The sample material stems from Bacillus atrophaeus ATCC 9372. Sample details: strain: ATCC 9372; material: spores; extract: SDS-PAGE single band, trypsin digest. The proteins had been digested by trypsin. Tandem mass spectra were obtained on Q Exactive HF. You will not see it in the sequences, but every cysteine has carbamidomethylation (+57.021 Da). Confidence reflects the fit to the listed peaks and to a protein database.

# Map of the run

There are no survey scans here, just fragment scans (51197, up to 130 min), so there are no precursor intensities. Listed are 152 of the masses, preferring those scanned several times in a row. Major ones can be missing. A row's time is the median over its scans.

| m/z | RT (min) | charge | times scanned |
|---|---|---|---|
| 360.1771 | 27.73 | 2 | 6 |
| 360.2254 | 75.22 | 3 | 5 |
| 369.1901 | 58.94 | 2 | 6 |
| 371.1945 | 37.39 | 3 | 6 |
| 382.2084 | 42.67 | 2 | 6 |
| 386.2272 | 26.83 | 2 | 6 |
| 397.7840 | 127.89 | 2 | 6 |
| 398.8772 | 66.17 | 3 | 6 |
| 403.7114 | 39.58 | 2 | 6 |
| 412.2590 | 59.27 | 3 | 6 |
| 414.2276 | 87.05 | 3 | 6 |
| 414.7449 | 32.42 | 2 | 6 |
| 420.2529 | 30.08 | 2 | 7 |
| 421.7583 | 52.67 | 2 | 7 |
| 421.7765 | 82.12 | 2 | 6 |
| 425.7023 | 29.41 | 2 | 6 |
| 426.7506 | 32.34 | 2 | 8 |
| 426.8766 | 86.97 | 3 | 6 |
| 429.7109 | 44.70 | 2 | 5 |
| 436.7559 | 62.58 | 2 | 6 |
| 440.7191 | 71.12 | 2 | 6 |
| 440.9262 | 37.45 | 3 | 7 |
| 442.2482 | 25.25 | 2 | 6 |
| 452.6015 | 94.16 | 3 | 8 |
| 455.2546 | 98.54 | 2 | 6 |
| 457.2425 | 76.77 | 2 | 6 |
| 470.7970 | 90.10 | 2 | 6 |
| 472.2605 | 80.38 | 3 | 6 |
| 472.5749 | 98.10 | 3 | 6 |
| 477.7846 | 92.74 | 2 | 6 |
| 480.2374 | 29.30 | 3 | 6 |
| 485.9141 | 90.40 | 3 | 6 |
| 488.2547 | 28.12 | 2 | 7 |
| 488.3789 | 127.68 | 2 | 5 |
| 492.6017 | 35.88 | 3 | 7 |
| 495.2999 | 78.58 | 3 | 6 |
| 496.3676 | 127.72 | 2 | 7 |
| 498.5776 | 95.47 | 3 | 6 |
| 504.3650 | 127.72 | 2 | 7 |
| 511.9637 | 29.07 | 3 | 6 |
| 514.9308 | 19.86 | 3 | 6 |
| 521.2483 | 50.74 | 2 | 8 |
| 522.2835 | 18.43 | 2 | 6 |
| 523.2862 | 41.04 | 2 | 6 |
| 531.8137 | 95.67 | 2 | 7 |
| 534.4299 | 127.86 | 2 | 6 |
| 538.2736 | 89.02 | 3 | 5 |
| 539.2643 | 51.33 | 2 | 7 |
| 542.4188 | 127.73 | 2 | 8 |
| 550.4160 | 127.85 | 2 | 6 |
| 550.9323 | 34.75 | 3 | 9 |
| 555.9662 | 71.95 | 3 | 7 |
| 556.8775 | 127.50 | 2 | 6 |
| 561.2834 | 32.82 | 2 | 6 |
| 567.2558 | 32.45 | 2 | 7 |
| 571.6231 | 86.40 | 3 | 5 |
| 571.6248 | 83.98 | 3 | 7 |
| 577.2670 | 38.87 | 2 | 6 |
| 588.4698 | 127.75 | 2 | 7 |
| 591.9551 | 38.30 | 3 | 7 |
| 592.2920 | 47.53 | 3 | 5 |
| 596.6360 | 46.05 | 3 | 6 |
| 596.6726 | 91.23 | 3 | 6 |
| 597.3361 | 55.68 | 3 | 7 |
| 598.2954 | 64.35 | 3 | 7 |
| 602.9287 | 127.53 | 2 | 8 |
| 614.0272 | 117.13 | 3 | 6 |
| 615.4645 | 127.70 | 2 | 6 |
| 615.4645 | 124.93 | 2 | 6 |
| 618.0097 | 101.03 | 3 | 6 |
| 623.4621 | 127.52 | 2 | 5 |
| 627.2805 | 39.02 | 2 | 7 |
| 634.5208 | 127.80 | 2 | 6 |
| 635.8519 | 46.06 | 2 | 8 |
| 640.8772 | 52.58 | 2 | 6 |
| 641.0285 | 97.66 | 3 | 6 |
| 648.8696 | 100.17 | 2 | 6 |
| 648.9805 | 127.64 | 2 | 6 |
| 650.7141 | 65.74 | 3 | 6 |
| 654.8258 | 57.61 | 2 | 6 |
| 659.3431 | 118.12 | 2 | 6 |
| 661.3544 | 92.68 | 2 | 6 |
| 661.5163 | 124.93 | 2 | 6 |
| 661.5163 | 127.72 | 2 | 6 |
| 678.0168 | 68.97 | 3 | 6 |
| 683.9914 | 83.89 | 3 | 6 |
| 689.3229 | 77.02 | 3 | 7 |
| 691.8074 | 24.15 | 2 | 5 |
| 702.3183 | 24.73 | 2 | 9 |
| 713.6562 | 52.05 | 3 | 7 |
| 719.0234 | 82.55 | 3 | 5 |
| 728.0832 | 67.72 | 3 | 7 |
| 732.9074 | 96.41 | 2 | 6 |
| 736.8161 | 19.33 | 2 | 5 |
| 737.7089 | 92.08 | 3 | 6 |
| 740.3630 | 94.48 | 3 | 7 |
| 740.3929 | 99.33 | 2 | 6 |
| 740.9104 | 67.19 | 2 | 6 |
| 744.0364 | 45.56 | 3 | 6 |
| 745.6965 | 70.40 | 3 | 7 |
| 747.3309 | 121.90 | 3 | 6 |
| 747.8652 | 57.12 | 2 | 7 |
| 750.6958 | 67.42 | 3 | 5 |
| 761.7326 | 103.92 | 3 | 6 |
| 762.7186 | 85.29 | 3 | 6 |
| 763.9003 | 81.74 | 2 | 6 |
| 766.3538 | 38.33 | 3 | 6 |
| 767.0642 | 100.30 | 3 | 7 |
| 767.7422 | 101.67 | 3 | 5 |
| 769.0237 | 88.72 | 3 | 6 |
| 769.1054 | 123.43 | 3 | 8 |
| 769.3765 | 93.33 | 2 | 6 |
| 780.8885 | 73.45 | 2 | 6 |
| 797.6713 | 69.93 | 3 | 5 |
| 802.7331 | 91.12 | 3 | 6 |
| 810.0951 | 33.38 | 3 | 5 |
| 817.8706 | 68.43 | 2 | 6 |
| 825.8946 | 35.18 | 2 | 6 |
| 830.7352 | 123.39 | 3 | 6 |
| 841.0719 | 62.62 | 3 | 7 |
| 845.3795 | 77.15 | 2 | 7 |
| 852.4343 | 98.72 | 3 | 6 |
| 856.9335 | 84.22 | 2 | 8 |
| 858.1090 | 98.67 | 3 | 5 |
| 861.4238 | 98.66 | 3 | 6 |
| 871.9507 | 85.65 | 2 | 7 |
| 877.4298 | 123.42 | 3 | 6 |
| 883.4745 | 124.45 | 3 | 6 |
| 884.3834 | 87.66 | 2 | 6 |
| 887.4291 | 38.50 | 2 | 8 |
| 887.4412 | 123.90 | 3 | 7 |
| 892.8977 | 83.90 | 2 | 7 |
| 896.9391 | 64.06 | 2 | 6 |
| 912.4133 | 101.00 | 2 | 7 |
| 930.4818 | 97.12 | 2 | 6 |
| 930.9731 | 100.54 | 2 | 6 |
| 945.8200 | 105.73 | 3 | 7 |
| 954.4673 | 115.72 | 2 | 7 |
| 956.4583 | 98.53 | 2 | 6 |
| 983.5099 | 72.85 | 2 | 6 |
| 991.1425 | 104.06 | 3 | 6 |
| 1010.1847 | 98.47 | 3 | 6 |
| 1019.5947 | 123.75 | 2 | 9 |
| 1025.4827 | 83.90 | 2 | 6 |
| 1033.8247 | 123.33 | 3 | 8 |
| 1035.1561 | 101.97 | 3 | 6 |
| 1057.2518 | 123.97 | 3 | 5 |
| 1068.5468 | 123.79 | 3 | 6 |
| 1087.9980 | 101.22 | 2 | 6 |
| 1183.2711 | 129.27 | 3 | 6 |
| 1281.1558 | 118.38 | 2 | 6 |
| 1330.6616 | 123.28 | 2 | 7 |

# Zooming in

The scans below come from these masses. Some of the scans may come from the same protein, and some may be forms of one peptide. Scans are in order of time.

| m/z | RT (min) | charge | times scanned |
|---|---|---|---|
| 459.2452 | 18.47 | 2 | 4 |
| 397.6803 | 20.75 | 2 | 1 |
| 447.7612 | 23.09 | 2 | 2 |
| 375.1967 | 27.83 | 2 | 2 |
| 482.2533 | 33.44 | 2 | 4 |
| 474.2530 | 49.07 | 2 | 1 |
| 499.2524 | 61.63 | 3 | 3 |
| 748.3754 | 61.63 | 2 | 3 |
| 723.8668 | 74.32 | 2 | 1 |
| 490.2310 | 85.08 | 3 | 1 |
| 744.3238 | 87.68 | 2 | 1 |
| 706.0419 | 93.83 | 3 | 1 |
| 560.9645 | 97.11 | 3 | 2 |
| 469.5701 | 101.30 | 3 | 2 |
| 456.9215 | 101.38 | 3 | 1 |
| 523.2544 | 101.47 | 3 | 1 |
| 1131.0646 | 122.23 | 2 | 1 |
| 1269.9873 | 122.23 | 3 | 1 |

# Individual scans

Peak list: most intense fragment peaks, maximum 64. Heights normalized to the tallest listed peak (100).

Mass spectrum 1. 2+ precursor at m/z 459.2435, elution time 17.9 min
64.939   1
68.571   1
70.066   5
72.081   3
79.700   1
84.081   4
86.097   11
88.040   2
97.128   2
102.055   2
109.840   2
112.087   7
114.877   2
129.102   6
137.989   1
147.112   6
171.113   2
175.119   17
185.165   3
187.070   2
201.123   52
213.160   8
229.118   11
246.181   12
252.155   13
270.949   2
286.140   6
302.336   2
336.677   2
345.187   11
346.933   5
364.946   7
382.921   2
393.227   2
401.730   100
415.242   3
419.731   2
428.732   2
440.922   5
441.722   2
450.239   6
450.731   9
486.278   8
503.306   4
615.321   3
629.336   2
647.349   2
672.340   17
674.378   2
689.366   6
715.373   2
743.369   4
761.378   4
Rank 1: DLGEATRR (98%)
Protein: Pyridoxal 5'-phosphate synthase subunit PdxS (pdxS, A0ABN3ZF65)
Peak annotations:
86.097 immonium L/I
88.040 a1
102.055 immonium E
112.087 immonium R-NH3
171.113 int(LG)
175.119 y1
187.070 int(GE)
201.123 a2
229.118 b2
252.155 y4²⁺
286.140 b3
336.677 y6-NH3²⁺
345.187 y6²⁺
401.730 y7²⁺
415.242 y3-NH3
450.239 precursor-H2O²⁺
450.731 precursor-NH3²⁺
486.278 y4-NH3
503.306 y4
615.321 y5-NH3
672.340 y6-NH3
689.366 y6
715.373 a7
743.369 b7

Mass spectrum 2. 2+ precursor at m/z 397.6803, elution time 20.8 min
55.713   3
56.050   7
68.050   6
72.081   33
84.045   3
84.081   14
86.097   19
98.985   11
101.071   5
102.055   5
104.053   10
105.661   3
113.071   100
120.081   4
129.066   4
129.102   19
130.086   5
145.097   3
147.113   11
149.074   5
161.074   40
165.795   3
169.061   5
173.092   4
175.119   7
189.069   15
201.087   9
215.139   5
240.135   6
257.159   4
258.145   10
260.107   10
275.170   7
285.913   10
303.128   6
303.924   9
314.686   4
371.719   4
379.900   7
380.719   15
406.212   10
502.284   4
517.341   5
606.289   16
Rank 1: GMAEMQK (98%)
Protein: Pyridoxal 5'-phosphate synthase subunit PdxS (pdxS, A0ABN3ZF65)
Peak annotations:
84.045 immonium E-H2O
84.081 immonium K-NH3
101.071 immonium Q
102.055 immonium E
104.053 immonium M
129.102 y1-H2O
130.086 y1-NH3
147.113 y1
161.074 a2
189.069 b2
257.159 y2-H2O
258.145 y2-NH3
260.107 b3
275.170 y2
406.212 y3
606.289 y5

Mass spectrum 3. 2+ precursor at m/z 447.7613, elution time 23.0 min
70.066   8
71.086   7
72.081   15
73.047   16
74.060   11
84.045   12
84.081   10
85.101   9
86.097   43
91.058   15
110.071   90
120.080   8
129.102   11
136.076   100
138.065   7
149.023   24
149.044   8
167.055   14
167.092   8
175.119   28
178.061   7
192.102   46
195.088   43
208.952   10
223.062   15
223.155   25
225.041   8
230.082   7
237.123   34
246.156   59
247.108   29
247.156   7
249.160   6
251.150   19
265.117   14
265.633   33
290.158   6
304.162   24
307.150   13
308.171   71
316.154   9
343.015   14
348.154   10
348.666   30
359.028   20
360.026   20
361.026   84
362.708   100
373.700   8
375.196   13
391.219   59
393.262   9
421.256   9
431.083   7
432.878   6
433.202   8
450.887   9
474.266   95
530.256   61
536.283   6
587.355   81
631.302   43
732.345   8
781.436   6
Rank 1: IGHIVEAR (99%)
Protein: Pyridoxal 5'-phosphate synthase subunit PdxS (pdxS, A0ABN3ZF65)
Peak annotations:
72.081 immonium V
84.045 immonium E-H2O
86.097 immonium L/I
110.071 immonium H
167.092 int(GH-CO)
175.119 y1
195.088 int(GH)
223.155 int(HI-CO)
246.156 y2
251.150 int(HI)
290.158 b3-H2O
308.171 b3
362.708 y6²⁺
375.196 y3
391.219 y7²⁺
393.262 a4
421.256 b4
474.266 y4
587.355 y5
781.436 y7

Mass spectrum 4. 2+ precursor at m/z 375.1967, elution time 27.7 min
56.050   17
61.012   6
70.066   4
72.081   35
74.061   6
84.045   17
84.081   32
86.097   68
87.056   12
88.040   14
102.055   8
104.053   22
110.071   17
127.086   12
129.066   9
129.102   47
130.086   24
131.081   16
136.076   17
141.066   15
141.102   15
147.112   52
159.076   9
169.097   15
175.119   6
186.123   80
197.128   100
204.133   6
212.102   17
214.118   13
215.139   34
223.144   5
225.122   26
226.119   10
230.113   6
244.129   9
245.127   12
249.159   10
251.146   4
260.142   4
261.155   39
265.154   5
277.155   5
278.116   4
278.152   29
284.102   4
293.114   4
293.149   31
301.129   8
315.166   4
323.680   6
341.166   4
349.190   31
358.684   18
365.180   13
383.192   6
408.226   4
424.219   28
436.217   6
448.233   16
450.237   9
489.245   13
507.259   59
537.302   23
Rank 1: ELGTAMK (99%)
Protein: Pyridoxal 5'-phosphate synthase subunit PdxS (pdxS, A0ABN3ZF65)
Peak annotations:
74.061 immonium T
84.045 immonium E-H2O
84.081 immonium K-NH3
86.097 immonium L/I
102.055 a1
104.053 immonium M
129.102 y1-H2O
130.086 y1-NH3
147.112 y1
212.102 int(GTA-H2O)
215.139 a2
225.122 b2-H2O
230.113 int(GTA)
245.127 y5-H2O²⁺
260.142 y2-H2O
278.152 y2
349.190 y3
383.192 b4-H2O
450.237 y4
489.245 y5-H2O
507.259 y5

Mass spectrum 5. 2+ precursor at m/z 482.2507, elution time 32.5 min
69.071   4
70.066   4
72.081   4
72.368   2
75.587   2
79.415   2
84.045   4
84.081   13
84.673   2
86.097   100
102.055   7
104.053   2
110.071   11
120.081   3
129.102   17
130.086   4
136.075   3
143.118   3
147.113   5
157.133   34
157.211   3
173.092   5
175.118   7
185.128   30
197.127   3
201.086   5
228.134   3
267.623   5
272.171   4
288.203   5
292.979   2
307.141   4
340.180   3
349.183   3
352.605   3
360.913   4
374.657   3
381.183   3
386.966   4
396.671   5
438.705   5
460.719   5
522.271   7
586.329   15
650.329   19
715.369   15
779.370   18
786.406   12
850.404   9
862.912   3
Rank 1: IAEGASM[Oxidation]LR (99%)
Protein: Pyridoxal 5'-phosphate synthase subunit PdxS (pdxS, A0ABN3ZF65)
Peak annotations:
84.045 immonium E-H2O
86.097 immonium L/I
102.055 immonium E
104.053 immonium M
157.133 a2
173.092 int(AE-CO)
175.118 y1
185.128 b2
201.086 int(AE)
288.203 y2
381.183 y7-H2O²⁺
522.271 y4
586.329 y6-CH4SO
650.329 y6
715.369 y7-CH4SO
779.370 y7
786.406 y8-CH4SO
850.404 y8

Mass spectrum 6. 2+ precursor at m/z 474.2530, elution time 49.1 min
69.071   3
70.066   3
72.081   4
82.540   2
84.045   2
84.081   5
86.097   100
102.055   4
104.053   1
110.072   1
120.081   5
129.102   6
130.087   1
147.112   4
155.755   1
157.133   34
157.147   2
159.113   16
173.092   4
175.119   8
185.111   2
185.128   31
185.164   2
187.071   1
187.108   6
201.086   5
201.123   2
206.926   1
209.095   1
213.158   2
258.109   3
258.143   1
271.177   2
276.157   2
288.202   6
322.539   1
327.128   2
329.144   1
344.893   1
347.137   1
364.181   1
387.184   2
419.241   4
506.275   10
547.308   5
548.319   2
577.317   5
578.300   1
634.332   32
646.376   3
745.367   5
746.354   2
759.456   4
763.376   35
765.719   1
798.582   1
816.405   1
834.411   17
Against scan 5, this peptide measures about 16.00 Da lighter. Recurring here: that scan's b2, y1 and y2. Moved by the same mass: scan 5's y4 to 506.275, y6 to 634.332, y7 to 763.376, y8 to 834.411.
Rank 1: IAEGASMLR (99%)
Protein: Pyridoxal 5'-phosphate synthase subunit PdxS (pdxS, A0ABN3ZF65)
Peak annotations:
84.045 immonium E-H2O
86.097 immonium L/I
102.055 immonium E
104.053 immonium M
157.133 a2
173.092 int(AE-CO)
175.119 y1
185.128 b2
187.071 int(EG)
201.086 int(AE)
258.109 int(AEG)
271.177 y2-NH3
288.202 y2
329.144 int(AEGA)
347.137 int(GASM)
419.241 y3
506.275 y4
577.317 y5
634.332 y6
745.367 y7-H2O
746.354 y7-NH3
763.376 y7
816.405 y8-H2O
834.411 y8

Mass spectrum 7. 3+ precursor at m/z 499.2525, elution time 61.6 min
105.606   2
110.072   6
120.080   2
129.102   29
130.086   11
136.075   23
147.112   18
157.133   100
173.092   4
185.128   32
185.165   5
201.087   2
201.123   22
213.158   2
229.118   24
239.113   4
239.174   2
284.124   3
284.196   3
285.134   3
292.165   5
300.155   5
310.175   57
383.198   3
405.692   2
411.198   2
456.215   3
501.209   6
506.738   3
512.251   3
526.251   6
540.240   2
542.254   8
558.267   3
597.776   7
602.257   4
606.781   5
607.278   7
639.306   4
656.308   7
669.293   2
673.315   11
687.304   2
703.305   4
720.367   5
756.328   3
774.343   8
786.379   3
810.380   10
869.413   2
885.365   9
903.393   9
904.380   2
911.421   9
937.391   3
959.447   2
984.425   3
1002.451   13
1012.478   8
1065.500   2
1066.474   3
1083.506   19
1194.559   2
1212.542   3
Rank 1: AIVEATTHFTDYK (99%)
Protein: Pyridoxal 5'-phosphate synthase subunit PdxS (pdxS, A0ABN3ZF65)
Peak annotations:
110.072 immonium H
120.080 immonium F
129.102 y1-H2O
130.086 y1-NH3
136.075 immonium Y
147.112 y1
157.133 a2
173.092 int(AT)
185.128 b2
185.165 int(IV-CO)
201.087 int(EA)
201.123 int(VE-CO)
213.158 int(IV)
229.118 int(VE)
239.113 int(TH)
284.196 b3
285.134 int(HF)
292.165 y2-H2O
300.155 int(VEA)
310.175 y2
405.692 y6²⁺
411.198 int(ATTH)
456.215 y7²⁺
501.209 int(HFTD)
506.738 y8²⁺
526.251 y4
542.254 y9²⁺
597.776 y10-H2O²⁺
606.781 y10²⁺
607.278 y10²⁺+i
656.308 y11²⁺
673.315 y5
810.380 y6
911.421 y7
1012.478 y8
1065.500 y9-H2O
1066.474 y9-NH3
1083.506 y9
1212.542 y10

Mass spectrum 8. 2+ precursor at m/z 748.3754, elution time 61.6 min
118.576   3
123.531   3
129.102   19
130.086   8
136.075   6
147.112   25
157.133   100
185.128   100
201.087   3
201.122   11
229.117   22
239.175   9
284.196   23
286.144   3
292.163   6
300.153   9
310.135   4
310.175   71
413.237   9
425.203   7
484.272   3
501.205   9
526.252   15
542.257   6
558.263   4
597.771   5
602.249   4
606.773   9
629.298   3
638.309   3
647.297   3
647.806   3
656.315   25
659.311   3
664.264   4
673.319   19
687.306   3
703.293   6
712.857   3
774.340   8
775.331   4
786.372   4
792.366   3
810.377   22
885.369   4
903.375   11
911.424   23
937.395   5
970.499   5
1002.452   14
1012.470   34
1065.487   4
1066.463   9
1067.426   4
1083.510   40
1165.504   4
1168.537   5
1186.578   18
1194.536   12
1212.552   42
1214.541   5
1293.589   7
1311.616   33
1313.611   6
The same neutral mass as scan 7, at another charge and at about the same time. Shared peaks include scan 7's y6, y7, y8, y9, y9²⁺, y10, y10²⁺ and y11²⁺.
Rank 1: AIVEATTHFTDYK (99%)
Protein: Pyridoxal 5'-phosphate synthase subunit PdxS (pdxS, A0ABN3ZF65)
Peak annotations:
129.102 y1-H2O
130.086 y1-NH3
136.075 immonium Y
147.112 y1
157.133 a2
185.128 b2
201.087 int(EA)
201.122 int(VE-CO)
229.117 int(VE)
284.196 b3
292.163 y2-H2O
300.153 int(VEA)
310.175 y2
413.237 b4
425.203 y3
484.272 b5
501.205 int(HFTD)
526.252 y4
542.257 y9²⁺
597.771 y10-H2O²⁺
606.773 y10²⁺
647.806 y11-NH3²⁺
656.315 y11²⁺
673.319 y5
712.857 y12²⁺
792.366 y6-H2O
810.377 y6
911.424 y7
970.499 b9
1012.470 y8
1065.487 y9-H2O
1083.510 y9
1186.578 b11
1194.536 y10-H2O
1212.552 y10
1311.616 y11

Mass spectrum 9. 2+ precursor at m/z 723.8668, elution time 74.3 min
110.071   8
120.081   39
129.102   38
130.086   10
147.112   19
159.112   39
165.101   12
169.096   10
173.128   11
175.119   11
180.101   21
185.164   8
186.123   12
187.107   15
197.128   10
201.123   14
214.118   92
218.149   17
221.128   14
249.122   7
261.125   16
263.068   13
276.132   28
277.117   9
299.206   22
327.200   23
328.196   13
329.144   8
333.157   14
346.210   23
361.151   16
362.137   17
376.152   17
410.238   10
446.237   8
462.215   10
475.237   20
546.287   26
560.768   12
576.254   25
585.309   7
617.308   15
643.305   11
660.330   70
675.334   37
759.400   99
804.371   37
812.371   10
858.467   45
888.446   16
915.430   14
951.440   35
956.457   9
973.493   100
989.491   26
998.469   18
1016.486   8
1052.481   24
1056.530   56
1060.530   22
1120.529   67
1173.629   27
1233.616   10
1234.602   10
Rank 1: GGVIM[Oxidation]DVVNAEQAK (99%)
Protein: Pyridoxal 5'-phosphate synthase subunit PdxS (pdxS, A0ABN3ZF65)
Peak annotations:
129.102 y1-H2O
130.086 y1-NH3
147.112 y1
186.123 a3
201.123 y2-NH3
214.118 b3
218.149 y2
261.125 int(IM[Oxidation])
263.068 int(M[Oxidation]D)
299.206 a4
327.200 b4
328.196 y3-H2O
329.144 int(AEQ)
346.210 y3
362.137 int(M[Oxidation]DV)
376.152 int(IM[Oxidation]D)
410.238 b5-CH4SO
546.287 y5
560.768 y10²⁺
585.309 y11-CH4SO²⁺
617.308 y11²⁺
643.305 y6-NH3
660.330 y6
759.400 y7
858.467 y8
956.457 y9-NH3
973.493 y9
1056.530 y10-CH4SO
1120.529 y10
1233.616 y11
Looks chimeric with: SVEEKADGVTVTFEVNGEEK (3+), giving b2 187.107, y6 675.334, y7 804.371, y8 951.440, b10 1016.486, y9 1052.481

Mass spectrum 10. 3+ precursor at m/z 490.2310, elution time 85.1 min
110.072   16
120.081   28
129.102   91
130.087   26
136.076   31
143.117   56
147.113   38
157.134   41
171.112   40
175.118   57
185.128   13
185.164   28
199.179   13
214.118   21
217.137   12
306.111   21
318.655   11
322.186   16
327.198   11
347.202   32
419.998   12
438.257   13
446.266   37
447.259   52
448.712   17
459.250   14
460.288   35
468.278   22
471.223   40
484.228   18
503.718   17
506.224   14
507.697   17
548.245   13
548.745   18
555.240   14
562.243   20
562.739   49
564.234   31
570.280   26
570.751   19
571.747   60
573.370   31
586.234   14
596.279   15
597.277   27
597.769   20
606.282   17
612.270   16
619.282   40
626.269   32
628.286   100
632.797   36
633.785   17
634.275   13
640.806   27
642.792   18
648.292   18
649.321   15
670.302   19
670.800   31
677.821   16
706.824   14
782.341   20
Rank 1: GGVIMDVVNAEQAK and a calcium ion in place of two protons (+37.947 Da), position not fixed by the fragments (40%)
Protein: Pyridoxal 5'-phosphate synthase subunit PdxS (pdxS, A0ABN3ZF65), if the peptide is right
Peak annotations:
129.102 y1-H2O
130.087 y1-NH3
147.113 y1
214.118 b3
327.198 b4
448.712 y8²⁺
471.223 y13³⁺
484.228 precursor-H2O³⁺
506.224 y9²⁺
562.739 y10-H2O²⁺
571.747 y10²⁺
619.282 y11-H2O²⁺
628.286 y11²⁺
677.821 y12²⁺

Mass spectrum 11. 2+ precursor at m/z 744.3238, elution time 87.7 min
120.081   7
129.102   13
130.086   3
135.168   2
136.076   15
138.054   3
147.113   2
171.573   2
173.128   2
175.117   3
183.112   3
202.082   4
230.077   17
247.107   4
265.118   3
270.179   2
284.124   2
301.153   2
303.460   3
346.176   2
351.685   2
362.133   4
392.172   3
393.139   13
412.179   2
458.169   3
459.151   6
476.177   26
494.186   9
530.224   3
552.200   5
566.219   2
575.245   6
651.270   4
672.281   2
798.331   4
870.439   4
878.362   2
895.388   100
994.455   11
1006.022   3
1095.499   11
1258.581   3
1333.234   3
Rank 1: NDYTVPFVCGCR (99%)
Protein: Pyridoxal 5'-phosphate synthase subunit PdxS (pdxS, A0ABN3ZF65)
Peak annotations:
120.081 immonium F
136.076 immonium Y
175.117 y1
202.082 a2
230.077 b2
247.107 int(YT-H2O)
265.118 int(YT)
392.172 y3
393.139 b3
476.177 b4-H2O
494.186 b4
552.200 y4
575.245 b5-H2O
651.270 y5
798.331 y6
878.362 y7-NH3
895.388 y7
994.455 y8
1095.499 y9
1258.581 y10

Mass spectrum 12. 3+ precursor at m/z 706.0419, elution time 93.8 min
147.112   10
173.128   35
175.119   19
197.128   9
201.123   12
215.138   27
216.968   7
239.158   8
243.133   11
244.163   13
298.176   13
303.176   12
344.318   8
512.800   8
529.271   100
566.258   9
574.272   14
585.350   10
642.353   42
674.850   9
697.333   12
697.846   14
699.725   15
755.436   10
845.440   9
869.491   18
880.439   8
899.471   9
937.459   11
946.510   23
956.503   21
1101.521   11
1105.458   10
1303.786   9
Rank 1: ELGTAM[Oxidation]KGIEISNLLPEQR at M+1 (90%)
Protein: Pyridoxal 5'-phosphate synthase subunit PdxS (pdxS, A0ABN3ZF65)
Peak annotations:
173.128 int(IS-CO)
175.119 y1
201.123 int(IS)
215.138 a2
243.133 b2
303.176 y2
529.271 y4
642.353 y5
755.436 y6
899.471 b9-H2O
956.503 y8

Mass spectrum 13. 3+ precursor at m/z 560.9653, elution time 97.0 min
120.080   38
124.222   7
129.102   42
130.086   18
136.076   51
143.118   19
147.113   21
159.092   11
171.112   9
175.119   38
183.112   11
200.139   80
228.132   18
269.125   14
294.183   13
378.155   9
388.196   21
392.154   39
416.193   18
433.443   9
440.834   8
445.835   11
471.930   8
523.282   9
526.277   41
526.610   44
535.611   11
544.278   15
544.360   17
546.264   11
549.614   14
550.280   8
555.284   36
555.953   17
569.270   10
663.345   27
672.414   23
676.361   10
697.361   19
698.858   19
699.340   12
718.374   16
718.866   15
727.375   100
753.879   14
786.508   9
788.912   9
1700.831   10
Rank 1: NLGAPYELLQQIKR + a potassium ion in place of a proton (+37.956 Da) (site open) (40%)
Protein: Pyridoxal 5'-phosphate synthase subunit PdxS (pdxS, A0ABN3ZF65), if the peptide is right
Peak annotations:
136.076 immonium Y
143.118 int(LG-CO)
171.112 int(LG)
175.119 y1
200.139 a2
228.132 b2
544.360 y4
555.284 precursor-NH3³⁺
663.345 y10²⁺
672.414 y5
698.858 y11²⁺
718.374 y12-H2O²⁺
718.866 y12-NH3²⁺
727.375 y12²⁺
753.879 b13²⁺

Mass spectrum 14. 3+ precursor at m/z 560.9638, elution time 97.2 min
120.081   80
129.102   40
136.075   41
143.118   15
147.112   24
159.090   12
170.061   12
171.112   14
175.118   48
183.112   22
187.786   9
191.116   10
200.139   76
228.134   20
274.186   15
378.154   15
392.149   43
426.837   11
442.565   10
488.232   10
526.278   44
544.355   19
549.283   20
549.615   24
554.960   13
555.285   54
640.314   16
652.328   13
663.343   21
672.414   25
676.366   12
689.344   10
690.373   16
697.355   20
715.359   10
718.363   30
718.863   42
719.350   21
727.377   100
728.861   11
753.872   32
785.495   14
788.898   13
Rank 1: NLGAPYELLQQIKR, carrying a calcium ion in place of two protons (+37.947 Da) at an undetermined site (40%)
Protein: Pyridoxal 5'-phosphate synthase subunit PdxS (pdxS, A0ABN3ZF65), if the peptide is right
Peak annotations:
136.075 immonium Y
143.118 int(LG-CO)
171.112 int(LG)
175.118 y1
200.139 a2
228.134 b2
544.355 y4
554.960 precursor-H2O³⁺
555.285 precursor-NH3³⁺
663.343 y10²⁺
672.414 y5
718.363 y12-H2O²⁺
718.863 y12-NH3²⁺
727.377 y12²⁺
785.495 y6

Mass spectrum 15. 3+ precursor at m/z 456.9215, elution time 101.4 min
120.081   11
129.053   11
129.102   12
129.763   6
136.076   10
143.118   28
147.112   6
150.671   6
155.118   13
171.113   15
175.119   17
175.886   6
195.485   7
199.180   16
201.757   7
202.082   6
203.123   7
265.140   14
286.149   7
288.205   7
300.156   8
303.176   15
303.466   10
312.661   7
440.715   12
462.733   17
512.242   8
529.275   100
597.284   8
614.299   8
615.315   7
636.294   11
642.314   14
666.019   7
Rank 1: GIEISNLLPEQR (90%)
Protein: Pyridoxal 5'-phosphate synthase subunit PdxS (pdxS, A0ABN3ZF65)
Peak annotations:
143.118 a2
171.113 b2
175.119 y1
202.082 int(SN)
265.140 y4²⁺
286.149 y2-NH3
300.156 b3
303.176 y2
512.242 y4-NH3
529.275 y4
597.284 b6-NH3

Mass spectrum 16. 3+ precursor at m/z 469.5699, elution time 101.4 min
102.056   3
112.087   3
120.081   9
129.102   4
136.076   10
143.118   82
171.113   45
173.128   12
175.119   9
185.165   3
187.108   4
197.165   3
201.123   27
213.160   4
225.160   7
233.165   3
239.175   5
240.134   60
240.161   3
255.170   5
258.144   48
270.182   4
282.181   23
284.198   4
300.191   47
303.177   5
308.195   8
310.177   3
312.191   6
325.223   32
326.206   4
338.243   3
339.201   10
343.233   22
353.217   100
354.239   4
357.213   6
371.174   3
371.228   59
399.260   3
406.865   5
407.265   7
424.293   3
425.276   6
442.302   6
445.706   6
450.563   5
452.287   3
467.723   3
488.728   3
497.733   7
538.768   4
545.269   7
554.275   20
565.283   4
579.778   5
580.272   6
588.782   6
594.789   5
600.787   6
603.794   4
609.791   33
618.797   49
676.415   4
Rank 1: unassigned

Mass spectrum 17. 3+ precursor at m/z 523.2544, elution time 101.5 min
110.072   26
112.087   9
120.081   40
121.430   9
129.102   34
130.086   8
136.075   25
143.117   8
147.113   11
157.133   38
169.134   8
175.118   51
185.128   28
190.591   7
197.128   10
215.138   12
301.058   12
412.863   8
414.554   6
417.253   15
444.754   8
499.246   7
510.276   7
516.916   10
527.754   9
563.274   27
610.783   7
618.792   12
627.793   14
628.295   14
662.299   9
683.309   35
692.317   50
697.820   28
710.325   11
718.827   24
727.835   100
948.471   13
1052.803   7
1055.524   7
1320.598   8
Rank 1: unidentified

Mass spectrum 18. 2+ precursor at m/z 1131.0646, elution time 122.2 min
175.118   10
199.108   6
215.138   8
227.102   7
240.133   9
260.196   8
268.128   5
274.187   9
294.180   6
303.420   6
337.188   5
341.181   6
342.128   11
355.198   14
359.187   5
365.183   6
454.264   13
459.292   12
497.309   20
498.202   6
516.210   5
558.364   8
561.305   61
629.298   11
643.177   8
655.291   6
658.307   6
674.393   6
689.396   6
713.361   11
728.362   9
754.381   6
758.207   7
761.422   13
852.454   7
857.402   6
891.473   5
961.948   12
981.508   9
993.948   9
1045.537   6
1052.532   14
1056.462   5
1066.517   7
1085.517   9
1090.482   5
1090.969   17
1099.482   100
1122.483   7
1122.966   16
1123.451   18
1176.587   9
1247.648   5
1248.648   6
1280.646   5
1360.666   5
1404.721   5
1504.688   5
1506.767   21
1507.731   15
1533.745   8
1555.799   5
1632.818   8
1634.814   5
Rank 1: MADPTIVEEVMNAVSIPVM[Oxidation]AK (90%)
Protein: Pyridoxal 5'-phosphate synthase subunit PdxS (pdxS, A0ABN3ZF65)
Peak annotations:
365.183 y3
497.309 y5-CH4SO
498.202 b5-H2O
516.210 b5
561.305 y5
629.298 b6
674.393 y6
728.362 b7
761.422 y7
857.402 b8
1085.517 b10
1404.721 y13
1533.745 y14
1632.818 y15

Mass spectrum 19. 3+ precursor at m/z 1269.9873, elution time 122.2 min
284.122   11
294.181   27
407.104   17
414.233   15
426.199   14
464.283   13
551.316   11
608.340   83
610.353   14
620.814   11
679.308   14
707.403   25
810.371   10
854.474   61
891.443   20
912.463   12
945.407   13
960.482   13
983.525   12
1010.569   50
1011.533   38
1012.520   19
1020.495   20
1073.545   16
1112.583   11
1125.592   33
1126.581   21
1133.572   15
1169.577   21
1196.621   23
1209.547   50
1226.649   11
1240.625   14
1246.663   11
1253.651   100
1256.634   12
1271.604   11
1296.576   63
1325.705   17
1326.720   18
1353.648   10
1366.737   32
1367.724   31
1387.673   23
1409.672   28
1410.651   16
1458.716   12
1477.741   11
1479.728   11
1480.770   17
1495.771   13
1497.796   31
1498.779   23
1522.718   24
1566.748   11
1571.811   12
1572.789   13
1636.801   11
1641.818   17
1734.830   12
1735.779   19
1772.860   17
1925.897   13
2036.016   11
Rank 1: DGKLPVVNFAAGGVATPADAALMM[Oxidation]QLGADGVFVGSGIFK (80%); alternatively DGKLPVVNFAAGGVATPADAALM[Oxidation]MQLGADGVFVGSGIFK (5%)
The doubt is over which residue is modified.
Protein: Pyridoxal 5'-phosphate synthase subunit PdxS (pdxS, A0ABN3ZF65)
Peak annotations for the first candidate:
284.122 b3-NH3
294.181 y2
414.233 b4
426.199 int(PADAA)
464.283 y4
551.316 y5
608.340 y6
610.353 b6
707.403 y7
854.474 y8
1010.569 y10
1125.592 y11
1196.621 y12
1226.649 b13
1253.651 y13
1325.705 b14
1366.737 y14
1477.741 b31²⁺
1480.770 b16-NH3
1497.796 b16
1641.818 y16
1772.860 y17

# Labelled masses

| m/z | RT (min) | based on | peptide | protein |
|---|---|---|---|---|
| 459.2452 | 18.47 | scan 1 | DLGEATRR | pdxS |
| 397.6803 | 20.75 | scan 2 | GMAEMQK | pdxS |
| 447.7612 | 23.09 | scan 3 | IGHIVEAR | pdxS |
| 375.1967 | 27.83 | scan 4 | ELGTAMK | pdxS |
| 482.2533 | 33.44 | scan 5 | IAEGASM[Oxidation]LR | pdxS |
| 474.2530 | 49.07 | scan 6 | IAEGASMLR | pdxS |
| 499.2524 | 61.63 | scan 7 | AIVEATTHFTDYK | pdxS |
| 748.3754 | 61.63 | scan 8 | AIVEATTHFTDYK | pdxS |
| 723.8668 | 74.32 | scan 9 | GGVIM[Oxidation]DVVNAEQAK | pdxS |
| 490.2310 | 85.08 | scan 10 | GGVIMDVVNAEQAK plus a calcium ion in place of two protons (+37.947 Da), site not determined (only a guess) | pdxS, if the peptide is right |
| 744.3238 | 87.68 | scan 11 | NDYTVPFVCGCR | pdxS |
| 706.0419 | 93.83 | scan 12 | ELGTAM[Oxidation]KGIEISNLLPEQR at M+1 | pdxS |
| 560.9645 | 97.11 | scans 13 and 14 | NLGAPYELLQQIKR and a potassium ion in place of a proton (+37.956 Da), position not fixed by the fragments (only a guess) | pdxS, if the peptide is right |
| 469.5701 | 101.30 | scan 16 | unknown | - |
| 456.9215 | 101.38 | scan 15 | GIEISNLLPEQR | pdxS |
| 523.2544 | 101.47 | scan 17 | unknown | - |
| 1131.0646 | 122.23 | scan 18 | MADPTIVEEVMNAVSIPVM[Oxidation]AK | pdxS |
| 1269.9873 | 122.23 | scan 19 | DGKLPVVNFAAGGVATPADAALMM[Oxidation]QLGADGVFVGSGIFK (site uncertain) | pdxS |

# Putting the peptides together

- Scans 1, 2, 3, 4, 5, 6, 7, 8, 9, 11, 12, 15, 18 and 19: 12 peptides of Pyridoxal 5'-phosphate synthase subunit PdxS (pdxS, A0ABN3ZF65). These scans cover residues 12-32, 61-81, 84-91, 119-147, 202-240, 250-262 and 270-288 of its 294 residues. Scans 10, 13 and 14 may belong here too.